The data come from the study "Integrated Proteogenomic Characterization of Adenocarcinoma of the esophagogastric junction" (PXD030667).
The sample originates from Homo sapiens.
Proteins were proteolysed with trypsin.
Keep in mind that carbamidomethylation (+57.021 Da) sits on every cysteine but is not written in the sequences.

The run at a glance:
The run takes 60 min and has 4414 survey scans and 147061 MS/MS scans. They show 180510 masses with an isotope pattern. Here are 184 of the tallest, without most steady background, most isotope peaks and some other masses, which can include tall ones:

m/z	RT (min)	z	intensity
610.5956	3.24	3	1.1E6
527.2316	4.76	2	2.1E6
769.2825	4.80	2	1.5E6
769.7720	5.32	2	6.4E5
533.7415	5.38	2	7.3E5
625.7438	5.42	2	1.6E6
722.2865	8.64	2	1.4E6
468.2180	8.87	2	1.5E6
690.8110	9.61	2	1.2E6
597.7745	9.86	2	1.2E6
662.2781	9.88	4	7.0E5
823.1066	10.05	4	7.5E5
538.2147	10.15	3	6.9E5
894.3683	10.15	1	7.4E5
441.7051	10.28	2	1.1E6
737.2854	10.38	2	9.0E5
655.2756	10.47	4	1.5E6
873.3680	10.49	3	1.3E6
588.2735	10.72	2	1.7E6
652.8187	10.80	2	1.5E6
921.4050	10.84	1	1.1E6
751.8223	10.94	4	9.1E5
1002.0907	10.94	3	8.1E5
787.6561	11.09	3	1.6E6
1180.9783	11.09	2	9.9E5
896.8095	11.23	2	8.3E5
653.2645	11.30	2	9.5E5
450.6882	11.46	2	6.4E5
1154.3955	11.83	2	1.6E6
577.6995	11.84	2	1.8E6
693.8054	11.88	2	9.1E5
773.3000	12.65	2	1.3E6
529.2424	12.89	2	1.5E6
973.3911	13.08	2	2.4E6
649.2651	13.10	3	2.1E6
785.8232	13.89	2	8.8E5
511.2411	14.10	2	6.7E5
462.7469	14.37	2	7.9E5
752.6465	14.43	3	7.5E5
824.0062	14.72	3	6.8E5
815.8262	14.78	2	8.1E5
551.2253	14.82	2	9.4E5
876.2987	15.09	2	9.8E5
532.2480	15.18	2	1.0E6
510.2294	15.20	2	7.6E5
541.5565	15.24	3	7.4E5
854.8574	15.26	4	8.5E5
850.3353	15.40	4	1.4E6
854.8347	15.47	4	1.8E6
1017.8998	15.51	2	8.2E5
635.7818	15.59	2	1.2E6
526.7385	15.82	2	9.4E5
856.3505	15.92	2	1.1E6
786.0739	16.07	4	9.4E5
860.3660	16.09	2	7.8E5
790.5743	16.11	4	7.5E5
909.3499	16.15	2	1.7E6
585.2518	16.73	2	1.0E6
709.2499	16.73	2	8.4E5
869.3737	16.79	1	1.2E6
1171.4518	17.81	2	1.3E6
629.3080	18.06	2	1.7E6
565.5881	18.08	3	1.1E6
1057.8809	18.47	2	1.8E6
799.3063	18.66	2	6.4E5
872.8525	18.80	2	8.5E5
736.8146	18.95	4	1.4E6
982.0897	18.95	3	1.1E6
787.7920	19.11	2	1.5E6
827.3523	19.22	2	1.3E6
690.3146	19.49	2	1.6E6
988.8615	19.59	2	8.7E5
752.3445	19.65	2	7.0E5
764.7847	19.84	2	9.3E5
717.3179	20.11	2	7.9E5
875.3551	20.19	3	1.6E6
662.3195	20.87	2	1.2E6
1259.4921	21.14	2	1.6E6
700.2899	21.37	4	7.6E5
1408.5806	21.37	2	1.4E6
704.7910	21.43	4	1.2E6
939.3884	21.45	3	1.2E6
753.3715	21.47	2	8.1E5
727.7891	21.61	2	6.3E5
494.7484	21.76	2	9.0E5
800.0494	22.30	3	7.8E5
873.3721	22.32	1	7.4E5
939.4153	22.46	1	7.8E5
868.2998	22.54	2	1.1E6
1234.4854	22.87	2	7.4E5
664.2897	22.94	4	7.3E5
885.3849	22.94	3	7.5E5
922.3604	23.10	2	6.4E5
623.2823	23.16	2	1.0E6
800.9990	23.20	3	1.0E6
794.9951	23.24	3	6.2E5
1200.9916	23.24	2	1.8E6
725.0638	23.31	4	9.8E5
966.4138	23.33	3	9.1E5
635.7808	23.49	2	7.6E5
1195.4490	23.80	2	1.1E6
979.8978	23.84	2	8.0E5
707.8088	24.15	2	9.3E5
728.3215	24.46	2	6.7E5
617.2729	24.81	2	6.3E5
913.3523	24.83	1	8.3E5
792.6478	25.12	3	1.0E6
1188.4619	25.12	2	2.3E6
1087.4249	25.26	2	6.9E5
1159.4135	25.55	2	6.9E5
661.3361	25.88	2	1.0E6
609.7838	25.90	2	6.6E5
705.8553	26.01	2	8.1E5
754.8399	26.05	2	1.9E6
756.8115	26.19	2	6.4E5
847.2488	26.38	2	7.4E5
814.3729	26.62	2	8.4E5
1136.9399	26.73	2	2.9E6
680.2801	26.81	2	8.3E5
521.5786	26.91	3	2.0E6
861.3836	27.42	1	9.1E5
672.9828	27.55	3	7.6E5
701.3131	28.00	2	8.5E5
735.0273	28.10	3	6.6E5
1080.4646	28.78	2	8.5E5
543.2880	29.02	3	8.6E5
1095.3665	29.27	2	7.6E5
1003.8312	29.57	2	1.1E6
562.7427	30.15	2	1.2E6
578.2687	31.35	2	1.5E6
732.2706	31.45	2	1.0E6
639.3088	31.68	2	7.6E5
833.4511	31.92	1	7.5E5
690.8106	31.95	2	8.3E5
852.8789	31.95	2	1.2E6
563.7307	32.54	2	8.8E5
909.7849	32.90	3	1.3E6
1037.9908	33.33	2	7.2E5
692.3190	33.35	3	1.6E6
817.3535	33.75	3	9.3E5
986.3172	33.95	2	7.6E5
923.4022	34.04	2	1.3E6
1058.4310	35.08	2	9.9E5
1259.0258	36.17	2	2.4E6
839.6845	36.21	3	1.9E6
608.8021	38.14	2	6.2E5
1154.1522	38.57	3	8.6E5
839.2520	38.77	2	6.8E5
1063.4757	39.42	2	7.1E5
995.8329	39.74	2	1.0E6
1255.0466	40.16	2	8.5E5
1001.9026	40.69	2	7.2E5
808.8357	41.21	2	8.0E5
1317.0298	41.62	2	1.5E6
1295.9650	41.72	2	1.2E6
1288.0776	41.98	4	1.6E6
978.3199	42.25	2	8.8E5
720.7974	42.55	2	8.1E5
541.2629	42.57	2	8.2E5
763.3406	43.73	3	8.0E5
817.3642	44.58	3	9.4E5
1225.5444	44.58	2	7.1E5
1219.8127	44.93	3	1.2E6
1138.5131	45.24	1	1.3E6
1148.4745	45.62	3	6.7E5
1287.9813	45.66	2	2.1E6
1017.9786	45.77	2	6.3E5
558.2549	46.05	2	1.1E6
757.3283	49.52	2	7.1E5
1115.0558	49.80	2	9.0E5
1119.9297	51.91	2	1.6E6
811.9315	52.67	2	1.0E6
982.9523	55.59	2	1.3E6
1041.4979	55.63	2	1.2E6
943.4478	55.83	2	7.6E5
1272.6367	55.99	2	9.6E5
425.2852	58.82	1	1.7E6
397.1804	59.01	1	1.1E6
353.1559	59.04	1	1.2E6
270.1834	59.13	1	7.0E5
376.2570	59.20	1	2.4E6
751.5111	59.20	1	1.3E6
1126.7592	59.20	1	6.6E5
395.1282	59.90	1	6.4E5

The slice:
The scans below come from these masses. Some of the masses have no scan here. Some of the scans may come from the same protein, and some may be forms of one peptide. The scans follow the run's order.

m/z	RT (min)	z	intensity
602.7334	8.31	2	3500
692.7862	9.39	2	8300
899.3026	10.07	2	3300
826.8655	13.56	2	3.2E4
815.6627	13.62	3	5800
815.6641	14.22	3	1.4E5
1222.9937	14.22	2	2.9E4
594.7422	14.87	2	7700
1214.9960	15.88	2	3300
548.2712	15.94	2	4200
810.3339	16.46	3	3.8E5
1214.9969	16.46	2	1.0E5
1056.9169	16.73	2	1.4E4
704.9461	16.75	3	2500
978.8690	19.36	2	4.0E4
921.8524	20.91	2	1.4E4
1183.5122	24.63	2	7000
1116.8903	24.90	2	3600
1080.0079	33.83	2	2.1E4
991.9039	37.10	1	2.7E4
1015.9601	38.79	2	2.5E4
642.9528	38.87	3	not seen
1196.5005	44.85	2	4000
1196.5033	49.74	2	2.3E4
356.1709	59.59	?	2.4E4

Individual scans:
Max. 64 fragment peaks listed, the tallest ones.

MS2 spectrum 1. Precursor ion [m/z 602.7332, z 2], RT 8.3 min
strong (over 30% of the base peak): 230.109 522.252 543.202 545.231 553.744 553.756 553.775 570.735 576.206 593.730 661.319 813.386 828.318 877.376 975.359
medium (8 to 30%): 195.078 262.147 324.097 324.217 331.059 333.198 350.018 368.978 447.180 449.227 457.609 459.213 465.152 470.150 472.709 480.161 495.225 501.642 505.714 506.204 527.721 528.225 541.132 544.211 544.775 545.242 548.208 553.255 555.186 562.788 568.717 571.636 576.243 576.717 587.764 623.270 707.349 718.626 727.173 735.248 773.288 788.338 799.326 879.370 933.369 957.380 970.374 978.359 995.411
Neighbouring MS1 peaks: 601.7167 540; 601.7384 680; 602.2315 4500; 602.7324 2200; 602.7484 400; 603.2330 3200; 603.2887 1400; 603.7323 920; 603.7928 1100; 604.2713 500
Top hit: TQM[+15.9949]S[+79.9663]GNEVSR
Probability correct: 0.90
Matched peaks: {"262.147": "y2", "661.319": "y6", "828.318": "y7", "975.359": "y8", "230.109": "b2", "877.376": "y8-H3PO4", "543.202": "y9-H2O++", "553.744": "p-H3PO4++", "570.735": "p-CH4SO++", "593.730": "p-H2O++"}

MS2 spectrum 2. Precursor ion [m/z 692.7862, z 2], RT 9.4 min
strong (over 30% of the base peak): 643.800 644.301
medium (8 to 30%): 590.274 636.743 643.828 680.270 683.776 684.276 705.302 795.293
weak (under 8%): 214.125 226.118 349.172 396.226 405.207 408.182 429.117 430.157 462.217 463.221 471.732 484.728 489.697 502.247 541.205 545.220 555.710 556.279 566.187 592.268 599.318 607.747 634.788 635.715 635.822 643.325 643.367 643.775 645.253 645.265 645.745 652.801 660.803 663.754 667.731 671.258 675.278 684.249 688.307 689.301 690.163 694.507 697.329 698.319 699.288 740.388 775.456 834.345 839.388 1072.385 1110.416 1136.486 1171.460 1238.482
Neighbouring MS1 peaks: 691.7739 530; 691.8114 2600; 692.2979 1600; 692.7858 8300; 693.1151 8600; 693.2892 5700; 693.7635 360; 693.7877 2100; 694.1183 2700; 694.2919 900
Top hit: unassigned

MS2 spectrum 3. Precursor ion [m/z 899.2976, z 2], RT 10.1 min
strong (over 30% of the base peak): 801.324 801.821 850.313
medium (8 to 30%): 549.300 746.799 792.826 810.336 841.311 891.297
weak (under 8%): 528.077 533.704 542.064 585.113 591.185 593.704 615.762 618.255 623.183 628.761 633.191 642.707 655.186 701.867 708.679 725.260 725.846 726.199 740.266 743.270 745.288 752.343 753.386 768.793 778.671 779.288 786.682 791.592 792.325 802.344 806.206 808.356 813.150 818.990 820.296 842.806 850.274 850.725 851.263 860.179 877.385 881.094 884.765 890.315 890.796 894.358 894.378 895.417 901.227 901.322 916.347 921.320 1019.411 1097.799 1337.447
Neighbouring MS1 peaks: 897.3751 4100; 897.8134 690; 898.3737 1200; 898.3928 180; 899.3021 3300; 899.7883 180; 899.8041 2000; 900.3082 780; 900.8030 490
Top hit: no peptide assigned

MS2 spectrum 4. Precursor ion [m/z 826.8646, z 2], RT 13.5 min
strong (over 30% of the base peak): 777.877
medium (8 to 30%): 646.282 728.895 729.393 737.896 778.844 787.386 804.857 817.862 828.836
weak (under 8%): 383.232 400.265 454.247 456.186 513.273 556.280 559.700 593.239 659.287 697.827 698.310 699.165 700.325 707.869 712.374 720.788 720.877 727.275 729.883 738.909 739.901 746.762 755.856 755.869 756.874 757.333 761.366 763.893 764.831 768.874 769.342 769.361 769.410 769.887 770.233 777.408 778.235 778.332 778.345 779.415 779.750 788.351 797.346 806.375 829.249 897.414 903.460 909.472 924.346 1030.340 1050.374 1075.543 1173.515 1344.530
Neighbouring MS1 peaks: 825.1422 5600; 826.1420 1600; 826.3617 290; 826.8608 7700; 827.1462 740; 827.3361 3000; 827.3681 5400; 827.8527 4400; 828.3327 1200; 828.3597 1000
Top hit: RRS[+79.9663]PS[+79.9663]PTPTPGPSR
Probability correct: 0.60
Matched peaks: {"513.273": "y5", "909.472": "y9", "1173.515": "y11", "1075.543": "y11-H3PO4", "646.282": "b5-H3PO4", "924.346": "b7-H2O", "777.877": "p-H3PO4++", "817.862": "p-H2O++"}

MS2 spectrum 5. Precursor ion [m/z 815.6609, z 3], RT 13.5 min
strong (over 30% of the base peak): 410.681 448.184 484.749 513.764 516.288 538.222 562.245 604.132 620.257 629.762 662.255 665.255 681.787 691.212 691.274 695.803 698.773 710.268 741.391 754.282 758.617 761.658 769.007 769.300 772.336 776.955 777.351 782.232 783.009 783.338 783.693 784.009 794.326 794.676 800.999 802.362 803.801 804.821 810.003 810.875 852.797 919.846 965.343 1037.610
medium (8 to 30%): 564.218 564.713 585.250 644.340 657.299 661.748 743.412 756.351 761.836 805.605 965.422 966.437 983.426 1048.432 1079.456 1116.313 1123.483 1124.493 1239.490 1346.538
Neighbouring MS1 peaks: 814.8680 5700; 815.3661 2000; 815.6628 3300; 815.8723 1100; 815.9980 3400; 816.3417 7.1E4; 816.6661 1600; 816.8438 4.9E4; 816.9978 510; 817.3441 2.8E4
Top hit: GM[+15.9949]KDDKEEEEDGTGS[+79.9663]PQLNNR
Probability correct: 0.90
Matched peaks: {"516.288": "y4", "644.340": "y5", "741.391": "y6", "965.422": "y8", "1123.483": "y10", "562.245": "y10++", "448.184": "b4", "410.681": "b7++", "661.748": "b11++", "769.300": "b14++", "852.797": "b15++", "965.343": "b17++", "1048.432": "y9-H2O", "484.749": "y9-H3PO4++", "804.821": "y14-NH3++", "756.351": "b7-CH4SO", "803.801": "b15-H3PO4++", "783.009": "p-H3PO4+++", "794.326": "p-CH4SO+++", "810.003": "p-NH3+++", "662.255": "b11++ isotope", "783.338": "p-H3PO4+++ isotope", "1124.493": "y10 isotope"}

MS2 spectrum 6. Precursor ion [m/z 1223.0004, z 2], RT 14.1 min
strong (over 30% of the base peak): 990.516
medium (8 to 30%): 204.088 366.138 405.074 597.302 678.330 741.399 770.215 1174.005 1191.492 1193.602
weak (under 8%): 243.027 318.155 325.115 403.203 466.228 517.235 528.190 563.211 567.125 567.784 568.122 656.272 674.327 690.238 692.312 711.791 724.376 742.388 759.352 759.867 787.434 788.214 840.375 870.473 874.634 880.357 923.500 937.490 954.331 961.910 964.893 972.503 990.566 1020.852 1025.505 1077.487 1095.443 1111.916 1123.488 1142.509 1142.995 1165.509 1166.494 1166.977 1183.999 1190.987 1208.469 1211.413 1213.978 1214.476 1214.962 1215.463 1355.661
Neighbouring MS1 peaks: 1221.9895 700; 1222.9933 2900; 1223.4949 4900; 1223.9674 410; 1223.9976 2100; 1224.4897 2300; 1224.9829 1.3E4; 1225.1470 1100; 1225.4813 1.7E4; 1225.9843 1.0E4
Top hit: GM[+15.9949]KDDKEEEEDGTGS[+79.9663]PQLNNR
Probability correct: 0.55
Alternative assignments: GM[+15.9949]KDDKEEEEDGT[+79.9663]GSPQLNNR (prob. 0.05)
Matched peaks under the best match: {"403.203": "y3", "741.399": "y6", "1123.488": "y10", "563.211": "b5", "724.376": "y6-NH3", "1025.505": "y10-H3PO4", "1174.005": "p-H3PO4++", "1213.978": "p-H2O++", "1214.476": "p-NH3++"}

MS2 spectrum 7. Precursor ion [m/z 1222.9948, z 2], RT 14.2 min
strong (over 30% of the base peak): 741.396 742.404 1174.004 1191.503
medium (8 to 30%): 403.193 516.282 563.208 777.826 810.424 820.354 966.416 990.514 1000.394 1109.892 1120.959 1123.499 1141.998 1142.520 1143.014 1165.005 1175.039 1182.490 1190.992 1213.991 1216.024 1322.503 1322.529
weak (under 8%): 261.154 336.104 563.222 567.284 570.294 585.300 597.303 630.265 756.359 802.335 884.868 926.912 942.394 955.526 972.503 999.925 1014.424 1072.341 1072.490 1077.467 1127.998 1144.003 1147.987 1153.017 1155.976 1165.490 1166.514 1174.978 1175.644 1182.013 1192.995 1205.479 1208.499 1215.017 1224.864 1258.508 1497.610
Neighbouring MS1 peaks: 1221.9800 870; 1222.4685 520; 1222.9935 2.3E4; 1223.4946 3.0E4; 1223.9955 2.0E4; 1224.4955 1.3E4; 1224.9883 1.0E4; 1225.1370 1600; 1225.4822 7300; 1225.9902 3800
The same neutral mass as scan 5, in a different charge state. Shared peaks include scan 5's y4, y6 and y10.
Top hit: GM[+15.9949]KDDKEEEEDGTGS[+79.9663]PQLNNR
Probability correct: 0.85
Matched peaks: {"516.282": "y4", "741.396": "y6", "1123.499": "y10", "1120.959": "y19++", "563.208": "b5", "820.354": "b7", "1322.503": "b11", "810.424": "y7-H3PO4", "802.335": "b7-H2O", "1174.004": "p-H3PO4++", "1190.992": "p-CH4SO++", "1213.991": "p-H2O++", "567.284": "internal PQLNN"}

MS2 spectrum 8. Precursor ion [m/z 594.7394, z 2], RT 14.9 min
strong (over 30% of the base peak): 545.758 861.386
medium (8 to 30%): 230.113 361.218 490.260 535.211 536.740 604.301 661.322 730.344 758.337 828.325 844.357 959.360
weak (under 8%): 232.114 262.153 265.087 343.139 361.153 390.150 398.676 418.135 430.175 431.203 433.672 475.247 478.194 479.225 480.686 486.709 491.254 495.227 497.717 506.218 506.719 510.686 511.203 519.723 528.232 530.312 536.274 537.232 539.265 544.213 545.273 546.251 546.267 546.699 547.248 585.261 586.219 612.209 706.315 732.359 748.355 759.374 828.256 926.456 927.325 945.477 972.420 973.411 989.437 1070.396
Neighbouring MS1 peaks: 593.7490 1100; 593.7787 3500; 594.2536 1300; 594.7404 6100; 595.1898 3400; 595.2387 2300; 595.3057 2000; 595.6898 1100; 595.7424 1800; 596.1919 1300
Against scan 1, the neutral mass is about 15.99 Da lighter. Recurring here: scan 1's b2, y2, y6 and y7. Shifted by that mass: that scan's y8 to 959.360.
Top hit: TQMS[+79.9663]GNEVSR
Probability correct: 0.99
Matched peaks: {"262.153": "y2", "361.218": "y3", "490.260": "y4", "604.301": "y5", "661.322": "y6", "828.325": "y7", "959.360": "y8", "544.213": "y9++", "230.113": "b2", "361.153": "b3", "828.256": "b7", "927.325": "b8", "730.344": "y7-H3PO4", "861.386": "y8-H3PO4", "989.437": "y9-H3PO4", "1070.396": "y9-NH3", "495.227": "y9-H3PO4++", "535.211": "y9-H2O++", "343.139": "b3-H2O", "430.175": "b4-H3PO4", "586.219": "p-NH3++"}

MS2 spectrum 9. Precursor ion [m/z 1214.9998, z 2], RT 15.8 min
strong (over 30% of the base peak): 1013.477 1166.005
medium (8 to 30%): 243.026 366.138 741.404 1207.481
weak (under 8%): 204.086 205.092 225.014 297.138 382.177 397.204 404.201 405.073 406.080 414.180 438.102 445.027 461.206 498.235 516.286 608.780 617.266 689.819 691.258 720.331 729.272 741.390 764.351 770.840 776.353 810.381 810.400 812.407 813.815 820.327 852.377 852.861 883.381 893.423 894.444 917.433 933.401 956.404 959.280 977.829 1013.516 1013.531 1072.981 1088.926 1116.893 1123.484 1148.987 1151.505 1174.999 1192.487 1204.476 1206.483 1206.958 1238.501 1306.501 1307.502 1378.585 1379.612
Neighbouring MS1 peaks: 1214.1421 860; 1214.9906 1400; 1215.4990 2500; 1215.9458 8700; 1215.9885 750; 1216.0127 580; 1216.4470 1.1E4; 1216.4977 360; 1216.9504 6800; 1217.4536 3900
Relative to scan 5, the neutral mass is about 15.98 Da lighter. Recurring here: that scan's y4, y6 and y10.
Top hit: GMKDDKEEEEDGTGS[+79.9663]PQLNNR
Probability correct: 0.80
Alternative assignments: GMKDDKEEEEDGT[+79.9663]GSPQLNNR (prob. 0.10)
Matched peaks under the best match: {"516.286": "y4", "741.404": "y6", "1123.484": "y10", "1238.501": "y11", "933.401": "b8", "1306.501": "b11", "764.351": "y14-H3PO4++", "414.180": "b4-H2O", "1166.005": "p-H3PO4++", "1206.483": "p-NH3++", "1307.502": "b11 isotope"}

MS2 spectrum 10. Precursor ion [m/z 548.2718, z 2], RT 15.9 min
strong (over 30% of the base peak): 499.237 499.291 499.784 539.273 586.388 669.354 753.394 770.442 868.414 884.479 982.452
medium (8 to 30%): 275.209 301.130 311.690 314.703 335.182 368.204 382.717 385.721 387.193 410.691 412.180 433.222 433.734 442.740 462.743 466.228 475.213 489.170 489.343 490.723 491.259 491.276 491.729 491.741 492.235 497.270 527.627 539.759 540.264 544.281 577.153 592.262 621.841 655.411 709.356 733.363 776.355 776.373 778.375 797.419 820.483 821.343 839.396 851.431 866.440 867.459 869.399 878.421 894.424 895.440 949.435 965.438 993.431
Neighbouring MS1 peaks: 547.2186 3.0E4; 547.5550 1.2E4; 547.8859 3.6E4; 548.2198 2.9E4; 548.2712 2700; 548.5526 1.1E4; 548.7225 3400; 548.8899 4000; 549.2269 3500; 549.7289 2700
Top hit: LNDS[+79.9663]PTLKK
Probability correct: 0.99
Matched peaks: {"275.209": "y2", "489.343": "y4", "586.388": "y5", "753.394": "y6", "868.414": "y7", "982.452": "y8", "491.729": "y8++", "821.343": "b7", "949.435": "b8", "655.411": "y6-H3PO4", "770.442": "y7-H3PO4", "385.721": "y7-H3PO4++", "884.479": "y8-H3PO4", "965.438": "y8-NH3", "442.740": "y8-H3PO4++", "412.180": "b4-H3PO4", "499.291": "p-H3PO4++", "539.273": "p-H2O++", "539.759": "p-NH3++", "492.235": "y8++ isotope"}

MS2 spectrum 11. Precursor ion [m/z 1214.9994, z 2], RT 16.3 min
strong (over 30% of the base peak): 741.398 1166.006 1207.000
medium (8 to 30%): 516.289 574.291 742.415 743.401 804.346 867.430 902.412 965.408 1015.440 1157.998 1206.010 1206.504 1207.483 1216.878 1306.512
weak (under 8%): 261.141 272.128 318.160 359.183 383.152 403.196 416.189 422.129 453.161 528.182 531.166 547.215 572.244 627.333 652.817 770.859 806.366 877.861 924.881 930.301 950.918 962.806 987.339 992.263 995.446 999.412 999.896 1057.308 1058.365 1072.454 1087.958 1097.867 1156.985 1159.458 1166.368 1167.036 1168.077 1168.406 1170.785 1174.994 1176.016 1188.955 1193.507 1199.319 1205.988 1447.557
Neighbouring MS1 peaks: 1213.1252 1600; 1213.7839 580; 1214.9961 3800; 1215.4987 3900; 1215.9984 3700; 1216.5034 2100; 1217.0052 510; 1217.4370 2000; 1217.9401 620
Relative to scan 5, this peptide measures about 15.98 Da lighter. The peaks in common include scan 5's y4, y6 and y8.
Top hit: GMKDDKEEEEDGTGS[+79.9663]PQLNNR
Probability correct: 0.90
Matched peaks: {"516.289": "y4", "741.398": "y6", "965.408": "y8", "877.861": "y15++", "999.412": "y17++", "547.215": "b5", "804.346": "b7", "1306.512": "b11", "867.430": "y8-H3PO4", "1447.557": "b13-NH3", "1166.006": "p-H3PO4++", "1205.988": "p-H2O++", "1206.504": "p-NH3++", "1207.000": "p-NH3++ isotope"}

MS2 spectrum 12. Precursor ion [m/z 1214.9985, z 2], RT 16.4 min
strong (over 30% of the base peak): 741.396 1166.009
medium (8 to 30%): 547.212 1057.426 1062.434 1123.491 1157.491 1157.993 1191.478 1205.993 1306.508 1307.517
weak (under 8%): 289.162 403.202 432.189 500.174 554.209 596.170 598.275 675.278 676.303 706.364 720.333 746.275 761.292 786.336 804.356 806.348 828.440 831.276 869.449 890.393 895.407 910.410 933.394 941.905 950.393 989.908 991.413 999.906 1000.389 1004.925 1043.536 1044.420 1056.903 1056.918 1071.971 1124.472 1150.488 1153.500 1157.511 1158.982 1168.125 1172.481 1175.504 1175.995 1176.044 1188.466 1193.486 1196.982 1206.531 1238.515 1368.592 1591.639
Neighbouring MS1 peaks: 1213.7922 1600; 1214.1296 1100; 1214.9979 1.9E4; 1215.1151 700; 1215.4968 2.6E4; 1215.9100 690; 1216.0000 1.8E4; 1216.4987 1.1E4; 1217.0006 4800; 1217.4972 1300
Same precursor as scan 11 and at about the same time. Recurring here: scan 11's b5, b7, b11 and y6.
Top hit: GMKDDKEEEEDGTGS[+79.9663]PQLNNR
Probability correct: 0.85
Alternative assignments: GMKDDKEEEEDGT[+79.9663]GSPQLNNR (prob. 0.15)
Matched peaks under the best match: {"289.162": "y2", "403.202": "y3", "741.396": "y6", "1123.491": "y10", "1238.515": "y11", "941.905": "y16++", "1056.918": "y18++", "432.189": "b4", "547.212": "b5", "804.356": "b7", "933.394": "b8", "1062.434": "b9", "1191.478": "b10", "1306.508": "b11", "761.292": "b14++", "890.393": "y7-H2O", "675.278": "y12-H2O++", "1071.971": "y19-H3PO4++", "786.336": "b7-H2O", "1044.420": "b9-H2O", "1166.009": "p-H3PO4++", "1205.993": "p-H2O++", "1307.517": "b11 isotope"}

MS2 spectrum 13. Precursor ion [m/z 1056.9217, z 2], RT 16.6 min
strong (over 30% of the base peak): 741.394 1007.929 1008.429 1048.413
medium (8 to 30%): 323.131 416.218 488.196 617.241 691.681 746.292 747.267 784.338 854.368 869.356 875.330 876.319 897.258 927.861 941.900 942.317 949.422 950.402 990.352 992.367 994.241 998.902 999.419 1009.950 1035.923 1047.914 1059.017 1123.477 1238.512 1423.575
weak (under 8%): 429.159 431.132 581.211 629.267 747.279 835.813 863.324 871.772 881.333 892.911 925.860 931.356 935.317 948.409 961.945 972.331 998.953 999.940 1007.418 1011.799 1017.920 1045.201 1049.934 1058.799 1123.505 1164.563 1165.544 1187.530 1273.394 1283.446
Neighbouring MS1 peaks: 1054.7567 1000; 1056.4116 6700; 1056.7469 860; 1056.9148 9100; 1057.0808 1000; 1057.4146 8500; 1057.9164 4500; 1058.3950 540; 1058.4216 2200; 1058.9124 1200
Against scan 12, the neutral mass is about 316.15 Da lighter. Shared peaks include that scan's y6, y10, y11 and y16++. Moved by the same mass: that scan's b7 to 488.196 (b4 here), b8 to 617.241 (b5 here), b9 to 746.292 (b6 here), b10 to 875.330 (b7 here), b11 to 990.352 (b8 here).
Top hit: DDKEEEEDGTGS[+79.9663]PQLNNR
Probability correct: 0.85
Alternative assignments: DDKEEEEDGT[+79.9663]GSPQLNNR (prob. 0.05)
Matched peaks under the best match: {"741.394": "y6", "1123.477": "y10", "1238.512": "y11", "941.900": "y16++", "999.419": "y17++", "488.196": "b4", "617.241": "b5", "746.292": "b6", "875.330": "b7", "990.352": "b8", "948.409": "y8-NH3", "892.911": "y16-H3PO4++", "950.402": "y17-H3PO4++", "972.331": "b8-H2O", "1007.929": "p-H3PO4++", "1047.914": "p-H2O++", "1048.413": "p-NH3++", "1008.429": "p-H3PO4++ isotope"}

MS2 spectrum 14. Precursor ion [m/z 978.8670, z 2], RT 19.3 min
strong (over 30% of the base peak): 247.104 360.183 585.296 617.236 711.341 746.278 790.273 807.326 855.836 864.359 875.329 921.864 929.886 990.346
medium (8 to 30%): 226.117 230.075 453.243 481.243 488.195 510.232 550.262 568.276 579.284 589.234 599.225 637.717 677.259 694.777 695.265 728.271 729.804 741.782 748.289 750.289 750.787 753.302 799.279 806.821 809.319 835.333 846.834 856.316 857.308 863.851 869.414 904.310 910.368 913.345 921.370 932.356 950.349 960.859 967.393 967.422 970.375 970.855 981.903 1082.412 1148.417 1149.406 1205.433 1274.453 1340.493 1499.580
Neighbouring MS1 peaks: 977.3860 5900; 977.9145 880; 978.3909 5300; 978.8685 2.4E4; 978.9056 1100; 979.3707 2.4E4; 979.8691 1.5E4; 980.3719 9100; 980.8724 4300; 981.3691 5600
Relative to scan 13, this peptide measures about 156.11 Da lighter. The peaks in common include that scan's b4, b5, b6, b7 and b8. Moved by the same mass, divided by the ion's charge: that scan's y6 to 585.296 (y5 here), y11 to 1082.412 (y10 here), y16++ to 863.851 (y15++ here), y17++ to 921.370 (y16++ here).
Top hit: DDKEEEEDGTGS[+79.9663]PQLNN
Probability correct: 0.99
Matched peaks: {"247.104": "y2", "360.183": "y3", "585.296": "y5", "809.319": "y7", "910.368": "y8", "967.393": "y9", "1082.412": "y10", "1340.493": "y12", "863.851": "y15++", "921.370": "y16++", "488.195": "b4", "617.236": "b5", "746.278": "b6", "875.329": "b7", "990.346": "b8", "1148.417": "b10", "1205.433": "b11", "799.279": "b14++", "855.836": "b15++", "230.075": "y2-NH3", "568.276": "y5-NH3", "711.341": "y7-H3PO4", "869.414": "y9-H3PO4", "950.349": "y9-NH3", "599.225": "b5-H2O", "728.271": "b6-H2O", "857.308": "b7-H2O", "1274.453": "b12-H3PO4", "1499.580": "b14-H3PO4", "750.289": "b14-H3PO4++", "790.273": "b14-H2O++", "806.821": "b15-H3PO4++", "929.886": "p-H3PO4++", "970.375": "p-NH3++", "226.117": "internal PQ", "453.243": "internal PQLN", "750.787": "b14-H3PO4++ isotope", "807.326": "b15-H3PO4++ isotope", "921.864": "y16++ isotope"}

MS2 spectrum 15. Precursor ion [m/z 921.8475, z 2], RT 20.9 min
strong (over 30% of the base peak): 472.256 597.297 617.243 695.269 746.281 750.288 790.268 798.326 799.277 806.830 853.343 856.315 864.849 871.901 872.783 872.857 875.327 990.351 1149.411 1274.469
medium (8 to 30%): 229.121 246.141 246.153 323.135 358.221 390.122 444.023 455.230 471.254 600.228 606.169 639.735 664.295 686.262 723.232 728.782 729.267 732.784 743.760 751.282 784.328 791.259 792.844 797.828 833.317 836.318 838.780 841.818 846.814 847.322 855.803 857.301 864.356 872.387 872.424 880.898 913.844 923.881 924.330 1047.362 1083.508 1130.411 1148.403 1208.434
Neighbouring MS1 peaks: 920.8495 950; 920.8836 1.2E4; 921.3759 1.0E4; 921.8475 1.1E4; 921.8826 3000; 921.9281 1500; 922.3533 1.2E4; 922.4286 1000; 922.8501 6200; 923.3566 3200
Against scan 14, this peptide measures about 114.04 Da lighter. Recurring here: scan 14's b5, b6, b7, b8, b10 and b14++. Shifted by that mass, divided by the ion's charge: scan 14's y3 to 246.141 (y2 here), y5 to 471.254 (y4 here), y7 to 695.269 (y6 here), y9 to 853.343 (y8 here), y15++ to 806.830 (y14++ here).
Top hit: DDKEEEEDGTGS[+79.9663]PQLN
Probability correct: 0.99
Matched peaks: {"246.141": "y2", "471.254": "y4", "695.269": "y6", "853.343": "y8", "806.830": "y14++", "617.243": "b5", "746.281": "b6", "875.327": "b7", "990.351": "b8", "1047.362": "b9", "1148.403": "b10", "799.277": "b14++", "229.121": "y2-NH3", "597.297": "y6-H3PO4", "836.318": "y8-NH3", "1208.434": "y11-H2O", "797.828": "y14-H2O++", "729.267": "b6-NH3", "857.301": "b7-H2O", "1130.411": "b10-H2O", "1274.469": "b12-H3PO4", "686.262": "b13-H3PO4++", "750.288": "b14-H3PO4++", "790.268": "b14-H2O++", "846.814": "b15-H2O++", "847.322": "b15-NH3++", "872.857": "p-H3PO4++", "798.326": "y14-H2O++ isotope"}

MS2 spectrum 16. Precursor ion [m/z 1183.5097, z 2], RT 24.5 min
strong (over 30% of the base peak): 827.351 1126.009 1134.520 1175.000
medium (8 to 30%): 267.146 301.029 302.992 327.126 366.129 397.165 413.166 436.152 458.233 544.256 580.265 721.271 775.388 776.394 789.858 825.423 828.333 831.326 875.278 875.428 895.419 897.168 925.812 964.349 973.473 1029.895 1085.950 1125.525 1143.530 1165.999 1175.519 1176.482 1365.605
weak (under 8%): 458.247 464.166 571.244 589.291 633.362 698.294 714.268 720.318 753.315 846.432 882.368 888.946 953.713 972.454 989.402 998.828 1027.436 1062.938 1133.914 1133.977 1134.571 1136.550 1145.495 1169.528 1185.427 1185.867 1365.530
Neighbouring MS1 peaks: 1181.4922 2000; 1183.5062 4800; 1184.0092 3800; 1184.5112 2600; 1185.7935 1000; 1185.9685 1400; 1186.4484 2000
Top hit: GPSAAGEQEPDKES[+79.9663]GASVDEVAR
Probability correct: 0.90
Matched peaks: {"589.291": "y5", "775.388": "y7", "846.432": "y8", "1027.436": "y19++", "1062.938": "y20++", "827.351": "b9", "1365.605": "b14-H3PO4", "831.326": "b17-NH3++", "1134.520": "p-H3PO4++", "1175.000": "p-NH3++"}

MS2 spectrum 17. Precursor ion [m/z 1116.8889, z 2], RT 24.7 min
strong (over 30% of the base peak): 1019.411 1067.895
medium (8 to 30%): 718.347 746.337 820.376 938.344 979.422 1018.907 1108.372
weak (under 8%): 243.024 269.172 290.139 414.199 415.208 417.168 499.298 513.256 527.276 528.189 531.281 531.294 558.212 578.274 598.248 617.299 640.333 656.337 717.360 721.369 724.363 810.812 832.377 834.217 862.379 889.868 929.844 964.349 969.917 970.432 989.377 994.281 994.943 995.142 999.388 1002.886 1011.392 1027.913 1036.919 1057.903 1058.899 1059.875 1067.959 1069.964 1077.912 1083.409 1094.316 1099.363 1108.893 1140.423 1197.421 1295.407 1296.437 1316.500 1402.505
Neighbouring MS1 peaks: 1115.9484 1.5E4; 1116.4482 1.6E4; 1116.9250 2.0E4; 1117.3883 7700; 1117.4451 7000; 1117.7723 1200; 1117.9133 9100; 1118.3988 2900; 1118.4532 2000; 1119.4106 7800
Top hit: RQEIES[+79.9663]DS[+79.9663]ES[+79.9663]DGELQDR
Probability correct: 0.35
Matched peaks: {"531.294": "y4", "717.360": "y6", "832.377": "y7", "999.388": "y8", "1295.407": "y10", "656.337": "b5", "938.344": "b7", "1197.421": "y10-H3PO4", "1067.895": "p-H3PO4++", "1108.372": "p-NH3++"}

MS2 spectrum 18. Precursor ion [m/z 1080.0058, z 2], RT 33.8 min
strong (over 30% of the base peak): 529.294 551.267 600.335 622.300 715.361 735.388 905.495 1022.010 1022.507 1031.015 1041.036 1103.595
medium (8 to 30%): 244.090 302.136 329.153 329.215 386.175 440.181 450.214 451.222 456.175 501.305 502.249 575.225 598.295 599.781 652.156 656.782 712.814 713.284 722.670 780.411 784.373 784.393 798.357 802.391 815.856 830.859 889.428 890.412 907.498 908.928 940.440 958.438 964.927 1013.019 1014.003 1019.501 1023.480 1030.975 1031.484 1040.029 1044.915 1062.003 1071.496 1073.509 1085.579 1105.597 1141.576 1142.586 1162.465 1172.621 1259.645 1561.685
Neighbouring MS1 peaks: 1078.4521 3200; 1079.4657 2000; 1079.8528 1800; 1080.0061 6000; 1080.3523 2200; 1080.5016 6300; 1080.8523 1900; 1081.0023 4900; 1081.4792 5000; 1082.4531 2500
Top hit: KVTAEADSSS[+79.9663]PTGILATSESK
Probability correct: 0.98
Matched peaks: {"450.214": "y4", "551.267": "y5", "622.300": "y6", "735.388": "y7", "905.495": "y9", "1103.595": "y11", "815.856": "y16++", "329.215": "b3", "529.294": "b5", "600.335": "b6", "715.361": "b7", "802.391": "b8", "889.428": "b9", "712.814": "b14++", "1085.579": "y11-H2O", "1172.621": "y12-H3PO4", "1259.645": "y13-H3PO4", "784.393": "b8-H2O", "958.438": "b10-H3PO4", "890.412": "b18-NH3++", "501.305": "a5", "1031.015": "p-H3PO4++", "1071.496": "p-NH3++", "302.136": "internal TAE"}

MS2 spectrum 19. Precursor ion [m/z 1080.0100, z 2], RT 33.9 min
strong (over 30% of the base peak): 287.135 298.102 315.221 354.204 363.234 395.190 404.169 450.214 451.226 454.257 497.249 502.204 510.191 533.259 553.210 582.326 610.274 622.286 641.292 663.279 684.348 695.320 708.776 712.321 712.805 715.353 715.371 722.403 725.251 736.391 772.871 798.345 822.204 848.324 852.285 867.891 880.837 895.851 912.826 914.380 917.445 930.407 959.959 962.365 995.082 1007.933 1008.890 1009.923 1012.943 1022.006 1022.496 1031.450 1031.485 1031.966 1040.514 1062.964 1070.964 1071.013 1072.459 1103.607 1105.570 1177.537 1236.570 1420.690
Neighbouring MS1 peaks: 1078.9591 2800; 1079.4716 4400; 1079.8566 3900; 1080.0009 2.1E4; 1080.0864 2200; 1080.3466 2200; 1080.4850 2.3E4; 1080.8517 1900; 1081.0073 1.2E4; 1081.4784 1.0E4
Top hit: KVTAEADSSS[+79.9663]PTGILATSESK
Probability correct: 0.40
Alternative assignments: KVTAEADS[+79.9663]SSPTGILATSESK (prob. 0.15); KVTAEADSSSPTGILATSES[+79.9663]K (prob. 0.10); KVTAEADSS[+79.9663]SPTGILATSESK (prob. 0.10)
Matched peaks under the best match: {"450.214": "y4", "1103.607": "y11", "715.371": "b7", "712.805": "b14++", "533.259": "y5-H2O", "917.445": "y19-H3PO4++", "582.326": "b6-H2O", "1071.013": "p-H2O++"}

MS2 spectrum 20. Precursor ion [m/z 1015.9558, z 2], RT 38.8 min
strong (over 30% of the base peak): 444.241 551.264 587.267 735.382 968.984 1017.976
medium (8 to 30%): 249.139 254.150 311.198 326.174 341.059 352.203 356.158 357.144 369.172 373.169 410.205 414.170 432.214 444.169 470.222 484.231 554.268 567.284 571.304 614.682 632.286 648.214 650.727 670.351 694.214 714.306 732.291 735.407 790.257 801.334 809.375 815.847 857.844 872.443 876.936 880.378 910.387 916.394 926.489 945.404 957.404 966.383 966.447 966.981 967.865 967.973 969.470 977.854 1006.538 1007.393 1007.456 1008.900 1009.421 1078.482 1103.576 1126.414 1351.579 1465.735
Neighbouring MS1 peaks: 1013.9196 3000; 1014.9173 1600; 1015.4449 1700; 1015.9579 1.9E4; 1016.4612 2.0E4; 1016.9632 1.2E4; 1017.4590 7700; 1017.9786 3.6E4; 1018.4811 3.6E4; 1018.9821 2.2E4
Against scan 18, this peptide measures about 128.10 Da lighter. Recurring here: scan 18's y5, y7, y11 and y16++. Shifted by that mass: scan 18's b7 to 587.267 (b6 here).
Top hit: VTAEADSSS[+79.9663]PTGILATSESK
Probability correct: 0.55
Alternative assignments: VTAEADSS[+79.9663]SPTGILATSESK (prob. 0.15); VTAEADS[+79.9663]SSPTGILATSESK (prob. 0.15)
Matched peaks under the best match: {"551.264": "y5", "735.382": "y7", "1006.538": "y10", "1103.576": "y11", "815.847": "y16++", "880.378": "y17++", "966.447": "y19++", "587.267": "b6", "1126.414": "b11", "432.214": "y4-H2O", "714.306": "y14-NH3++", "957.404": "y19-H2O++", "254.150": "b3-H2O", "966.981": "p-H3PO4++", "1007.456": "p-NH3++", "373.169": "internal TAEA"}

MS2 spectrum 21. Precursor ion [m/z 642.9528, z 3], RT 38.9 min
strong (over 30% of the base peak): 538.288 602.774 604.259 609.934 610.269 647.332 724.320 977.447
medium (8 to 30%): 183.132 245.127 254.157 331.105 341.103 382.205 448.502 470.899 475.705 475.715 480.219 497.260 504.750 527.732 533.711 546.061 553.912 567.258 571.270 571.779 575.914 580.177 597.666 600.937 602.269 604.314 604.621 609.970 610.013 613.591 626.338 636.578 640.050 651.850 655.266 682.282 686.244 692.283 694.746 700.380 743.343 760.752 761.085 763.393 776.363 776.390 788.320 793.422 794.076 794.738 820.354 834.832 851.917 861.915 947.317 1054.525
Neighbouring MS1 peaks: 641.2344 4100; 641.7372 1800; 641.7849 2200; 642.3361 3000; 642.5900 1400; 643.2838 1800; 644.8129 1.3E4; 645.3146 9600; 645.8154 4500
Top hit: S[+79.9663]LKSLDPENSETELER
Probability correct: 0.50
Alternative assignments: SLKS[+79.9663]LDPENSETELER (prob. 0.40)
Matched peaks under the best match: {"647.332": "y5", "776.390": "y6", "977.447": "y8", "602.269": "y10++", "724.320": "b6", "475.715": "b8++", "480.219": "y8-H2O++", "626.338": "b6-H3PO4", "567.258": "b10-H2O++", "682.282": "b12-H2O++"}

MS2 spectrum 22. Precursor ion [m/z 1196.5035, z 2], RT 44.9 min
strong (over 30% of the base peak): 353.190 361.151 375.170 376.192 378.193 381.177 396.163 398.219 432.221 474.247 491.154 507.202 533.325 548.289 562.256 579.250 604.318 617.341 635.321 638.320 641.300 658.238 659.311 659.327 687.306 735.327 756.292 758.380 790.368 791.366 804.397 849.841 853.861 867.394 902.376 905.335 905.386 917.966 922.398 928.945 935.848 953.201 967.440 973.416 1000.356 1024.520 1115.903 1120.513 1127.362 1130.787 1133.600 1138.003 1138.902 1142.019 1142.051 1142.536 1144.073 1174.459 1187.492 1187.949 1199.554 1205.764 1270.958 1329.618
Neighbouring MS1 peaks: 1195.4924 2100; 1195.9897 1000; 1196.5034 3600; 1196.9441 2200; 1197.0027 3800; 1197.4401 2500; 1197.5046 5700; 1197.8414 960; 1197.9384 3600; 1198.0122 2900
Top hit: VWTSGQVEEY[+79.9663]DLDADDINSR
Probability correct: 0.85
Matched peaks: {"376.192": "y3", "790.368": "y7", "905.386": "y8", "659.311": "b6", "758.380": "b7", "641.300": "b6-H2O", "1187.492": "p-H2O++"}

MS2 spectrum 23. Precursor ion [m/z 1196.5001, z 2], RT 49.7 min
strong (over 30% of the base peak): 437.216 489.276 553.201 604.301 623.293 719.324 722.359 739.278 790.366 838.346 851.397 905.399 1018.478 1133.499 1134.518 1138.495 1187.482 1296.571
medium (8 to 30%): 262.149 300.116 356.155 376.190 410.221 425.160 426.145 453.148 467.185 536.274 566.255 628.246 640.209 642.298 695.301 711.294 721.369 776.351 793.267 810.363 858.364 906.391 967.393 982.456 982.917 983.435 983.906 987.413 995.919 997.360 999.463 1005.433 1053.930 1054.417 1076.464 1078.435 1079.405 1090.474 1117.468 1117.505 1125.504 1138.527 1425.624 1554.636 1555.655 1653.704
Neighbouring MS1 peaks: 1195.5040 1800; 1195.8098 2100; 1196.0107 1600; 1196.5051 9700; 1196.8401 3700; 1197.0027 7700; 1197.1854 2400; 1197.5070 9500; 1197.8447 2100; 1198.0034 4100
Same precursor as scan 22, but 5 min later. A modification may sit on another residue here, which would move the fragments between the two sites. Recurring here: scan 22's y3, y7 and y8.
Top hit: VWTS[+79.9663]GQVEEYDLDADDINSR
Probability correct: 0.80
Alternative assignments: VWT[+79.9663]SGQVEEYDLDADDINSR (prob. 0.20)
Matched peaks under the best match: {"262.149": "y2", "376.190": "y3", "489.276": "y4", "604.301": "y5", "719.324": "y6", "790.366": "y7", "905.399": "y8", "1018.478": "y9", "1133.499": "y10", "1296.571": "y11", "1425.624": "y12", "1554.636": "y13", "1653.704": "y14", "1053.930": "y18++", "739.278": "b6", "838.346": "b7", "967.393": "b8", "1078.435": "b9-H2O", "1079.405": "b9-NH3", "1187.482": "p-H2O++"}

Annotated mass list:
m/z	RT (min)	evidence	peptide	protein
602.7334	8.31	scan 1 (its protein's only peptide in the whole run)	TQM[+15.9949]S[+79.9663]GNEVSR	HLA-DOB (rests on one peptide)
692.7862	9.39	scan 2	unassigned	-
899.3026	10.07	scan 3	unassigned	-
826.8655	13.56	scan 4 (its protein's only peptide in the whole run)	RRS[+79.9663]PS[+79.9663]PTPTPGPSR (uncertain)	CENPA, if the peptide is right (rests on one peptide)
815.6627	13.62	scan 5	GM[+15.9949]KDDKEEEEDGTGS[+79.9663]PQLNNR	ARRB1
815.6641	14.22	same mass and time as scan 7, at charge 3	GM[+15.9949]KDDKEEEEDGTGS[+79.9663]PQLNNR	ARRB1
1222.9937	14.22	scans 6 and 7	GM[+15.9949]KDDKEEEEDGTGS[+79.9663]PQLNNR	ARRB1
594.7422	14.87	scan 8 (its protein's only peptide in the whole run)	TQMS[+79.9663]GNEVSR	HLA-DOB (rests on one peptide)
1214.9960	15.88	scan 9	GMKDDKEEEEDGTGS[+79.9663]PQLNNR (site uncertain)	ARRB1
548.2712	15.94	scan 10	LNDS[+79.9663]PTLKK	SETD2
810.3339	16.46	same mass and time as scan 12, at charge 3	GMKDDKEEEEDGTGS[+79.9663]PQLNNR (site uncertain)	ARRB1
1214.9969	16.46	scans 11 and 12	GMKDDKEEEEDGTGS[+79.9663]PQLNNR	ARRB1
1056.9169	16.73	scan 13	DDKEEEEDGTGS[+79.9663]PQLNNR (site uncertain)	ARRB1
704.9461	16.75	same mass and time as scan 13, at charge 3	DDKEEEEDGTGS[+79.9663]PQLNNR (site uncertain)	ARRB1
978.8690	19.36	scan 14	DDKEEEEDGTGS[+79.9663]PQLNN	ARRB1
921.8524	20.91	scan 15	DDKEEEEDGTGS[+79.9663]PQLN	ARRB1
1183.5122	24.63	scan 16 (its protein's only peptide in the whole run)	GPSAAGEQEPDKES[+79.9663]GASVDEVAR	METAP2 (rests on one peptide)
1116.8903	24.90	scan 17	RQEIES[+79.9663]DS[+79.9663]ES[+79.9663]DGELQDR (only a guess)	SETD2, if the peptide is right
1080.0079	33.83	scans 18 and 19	KVTAEADSSS[+79.9663]PTGILATSESK	SHTN1
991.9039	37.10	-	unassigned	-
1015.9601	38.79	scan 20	VTAEADSSS[+79.9663]PTGILATSESK (site uncertain)	SHTN1
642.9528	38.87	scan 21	S[+79.9663]LKSLDPENSETELER (site uncertain)	SHTN1
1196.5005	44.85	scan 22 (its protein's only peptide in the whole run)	VWTSGQVEEY[+79.9663]DLDADDINSR	AQP1 (rests on one peptide)
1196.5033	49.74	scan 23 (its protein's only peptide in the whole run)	VWTS[+79.9663]GQVEEYDLDADDINSR (site uncertain)	AQP1 (rests on one peptide)
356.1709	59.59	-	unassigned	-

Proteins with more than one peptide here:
- Scans 5, 7, 9, 11, 12, 13, 14 and 15: 4 peptides of Beta-arrestin-1 (ARRB1, P49407). These scans cover residues 398-418 of its 418 residues. Scan 6 may belong here too.
- Scans 18, 20 and 21: 3 peptides of Shootin-1 (SHTN1, A0MZ66). These scans cover residues 464-479 and 485-505 of its 631 residues. Scan 19 may belong here too.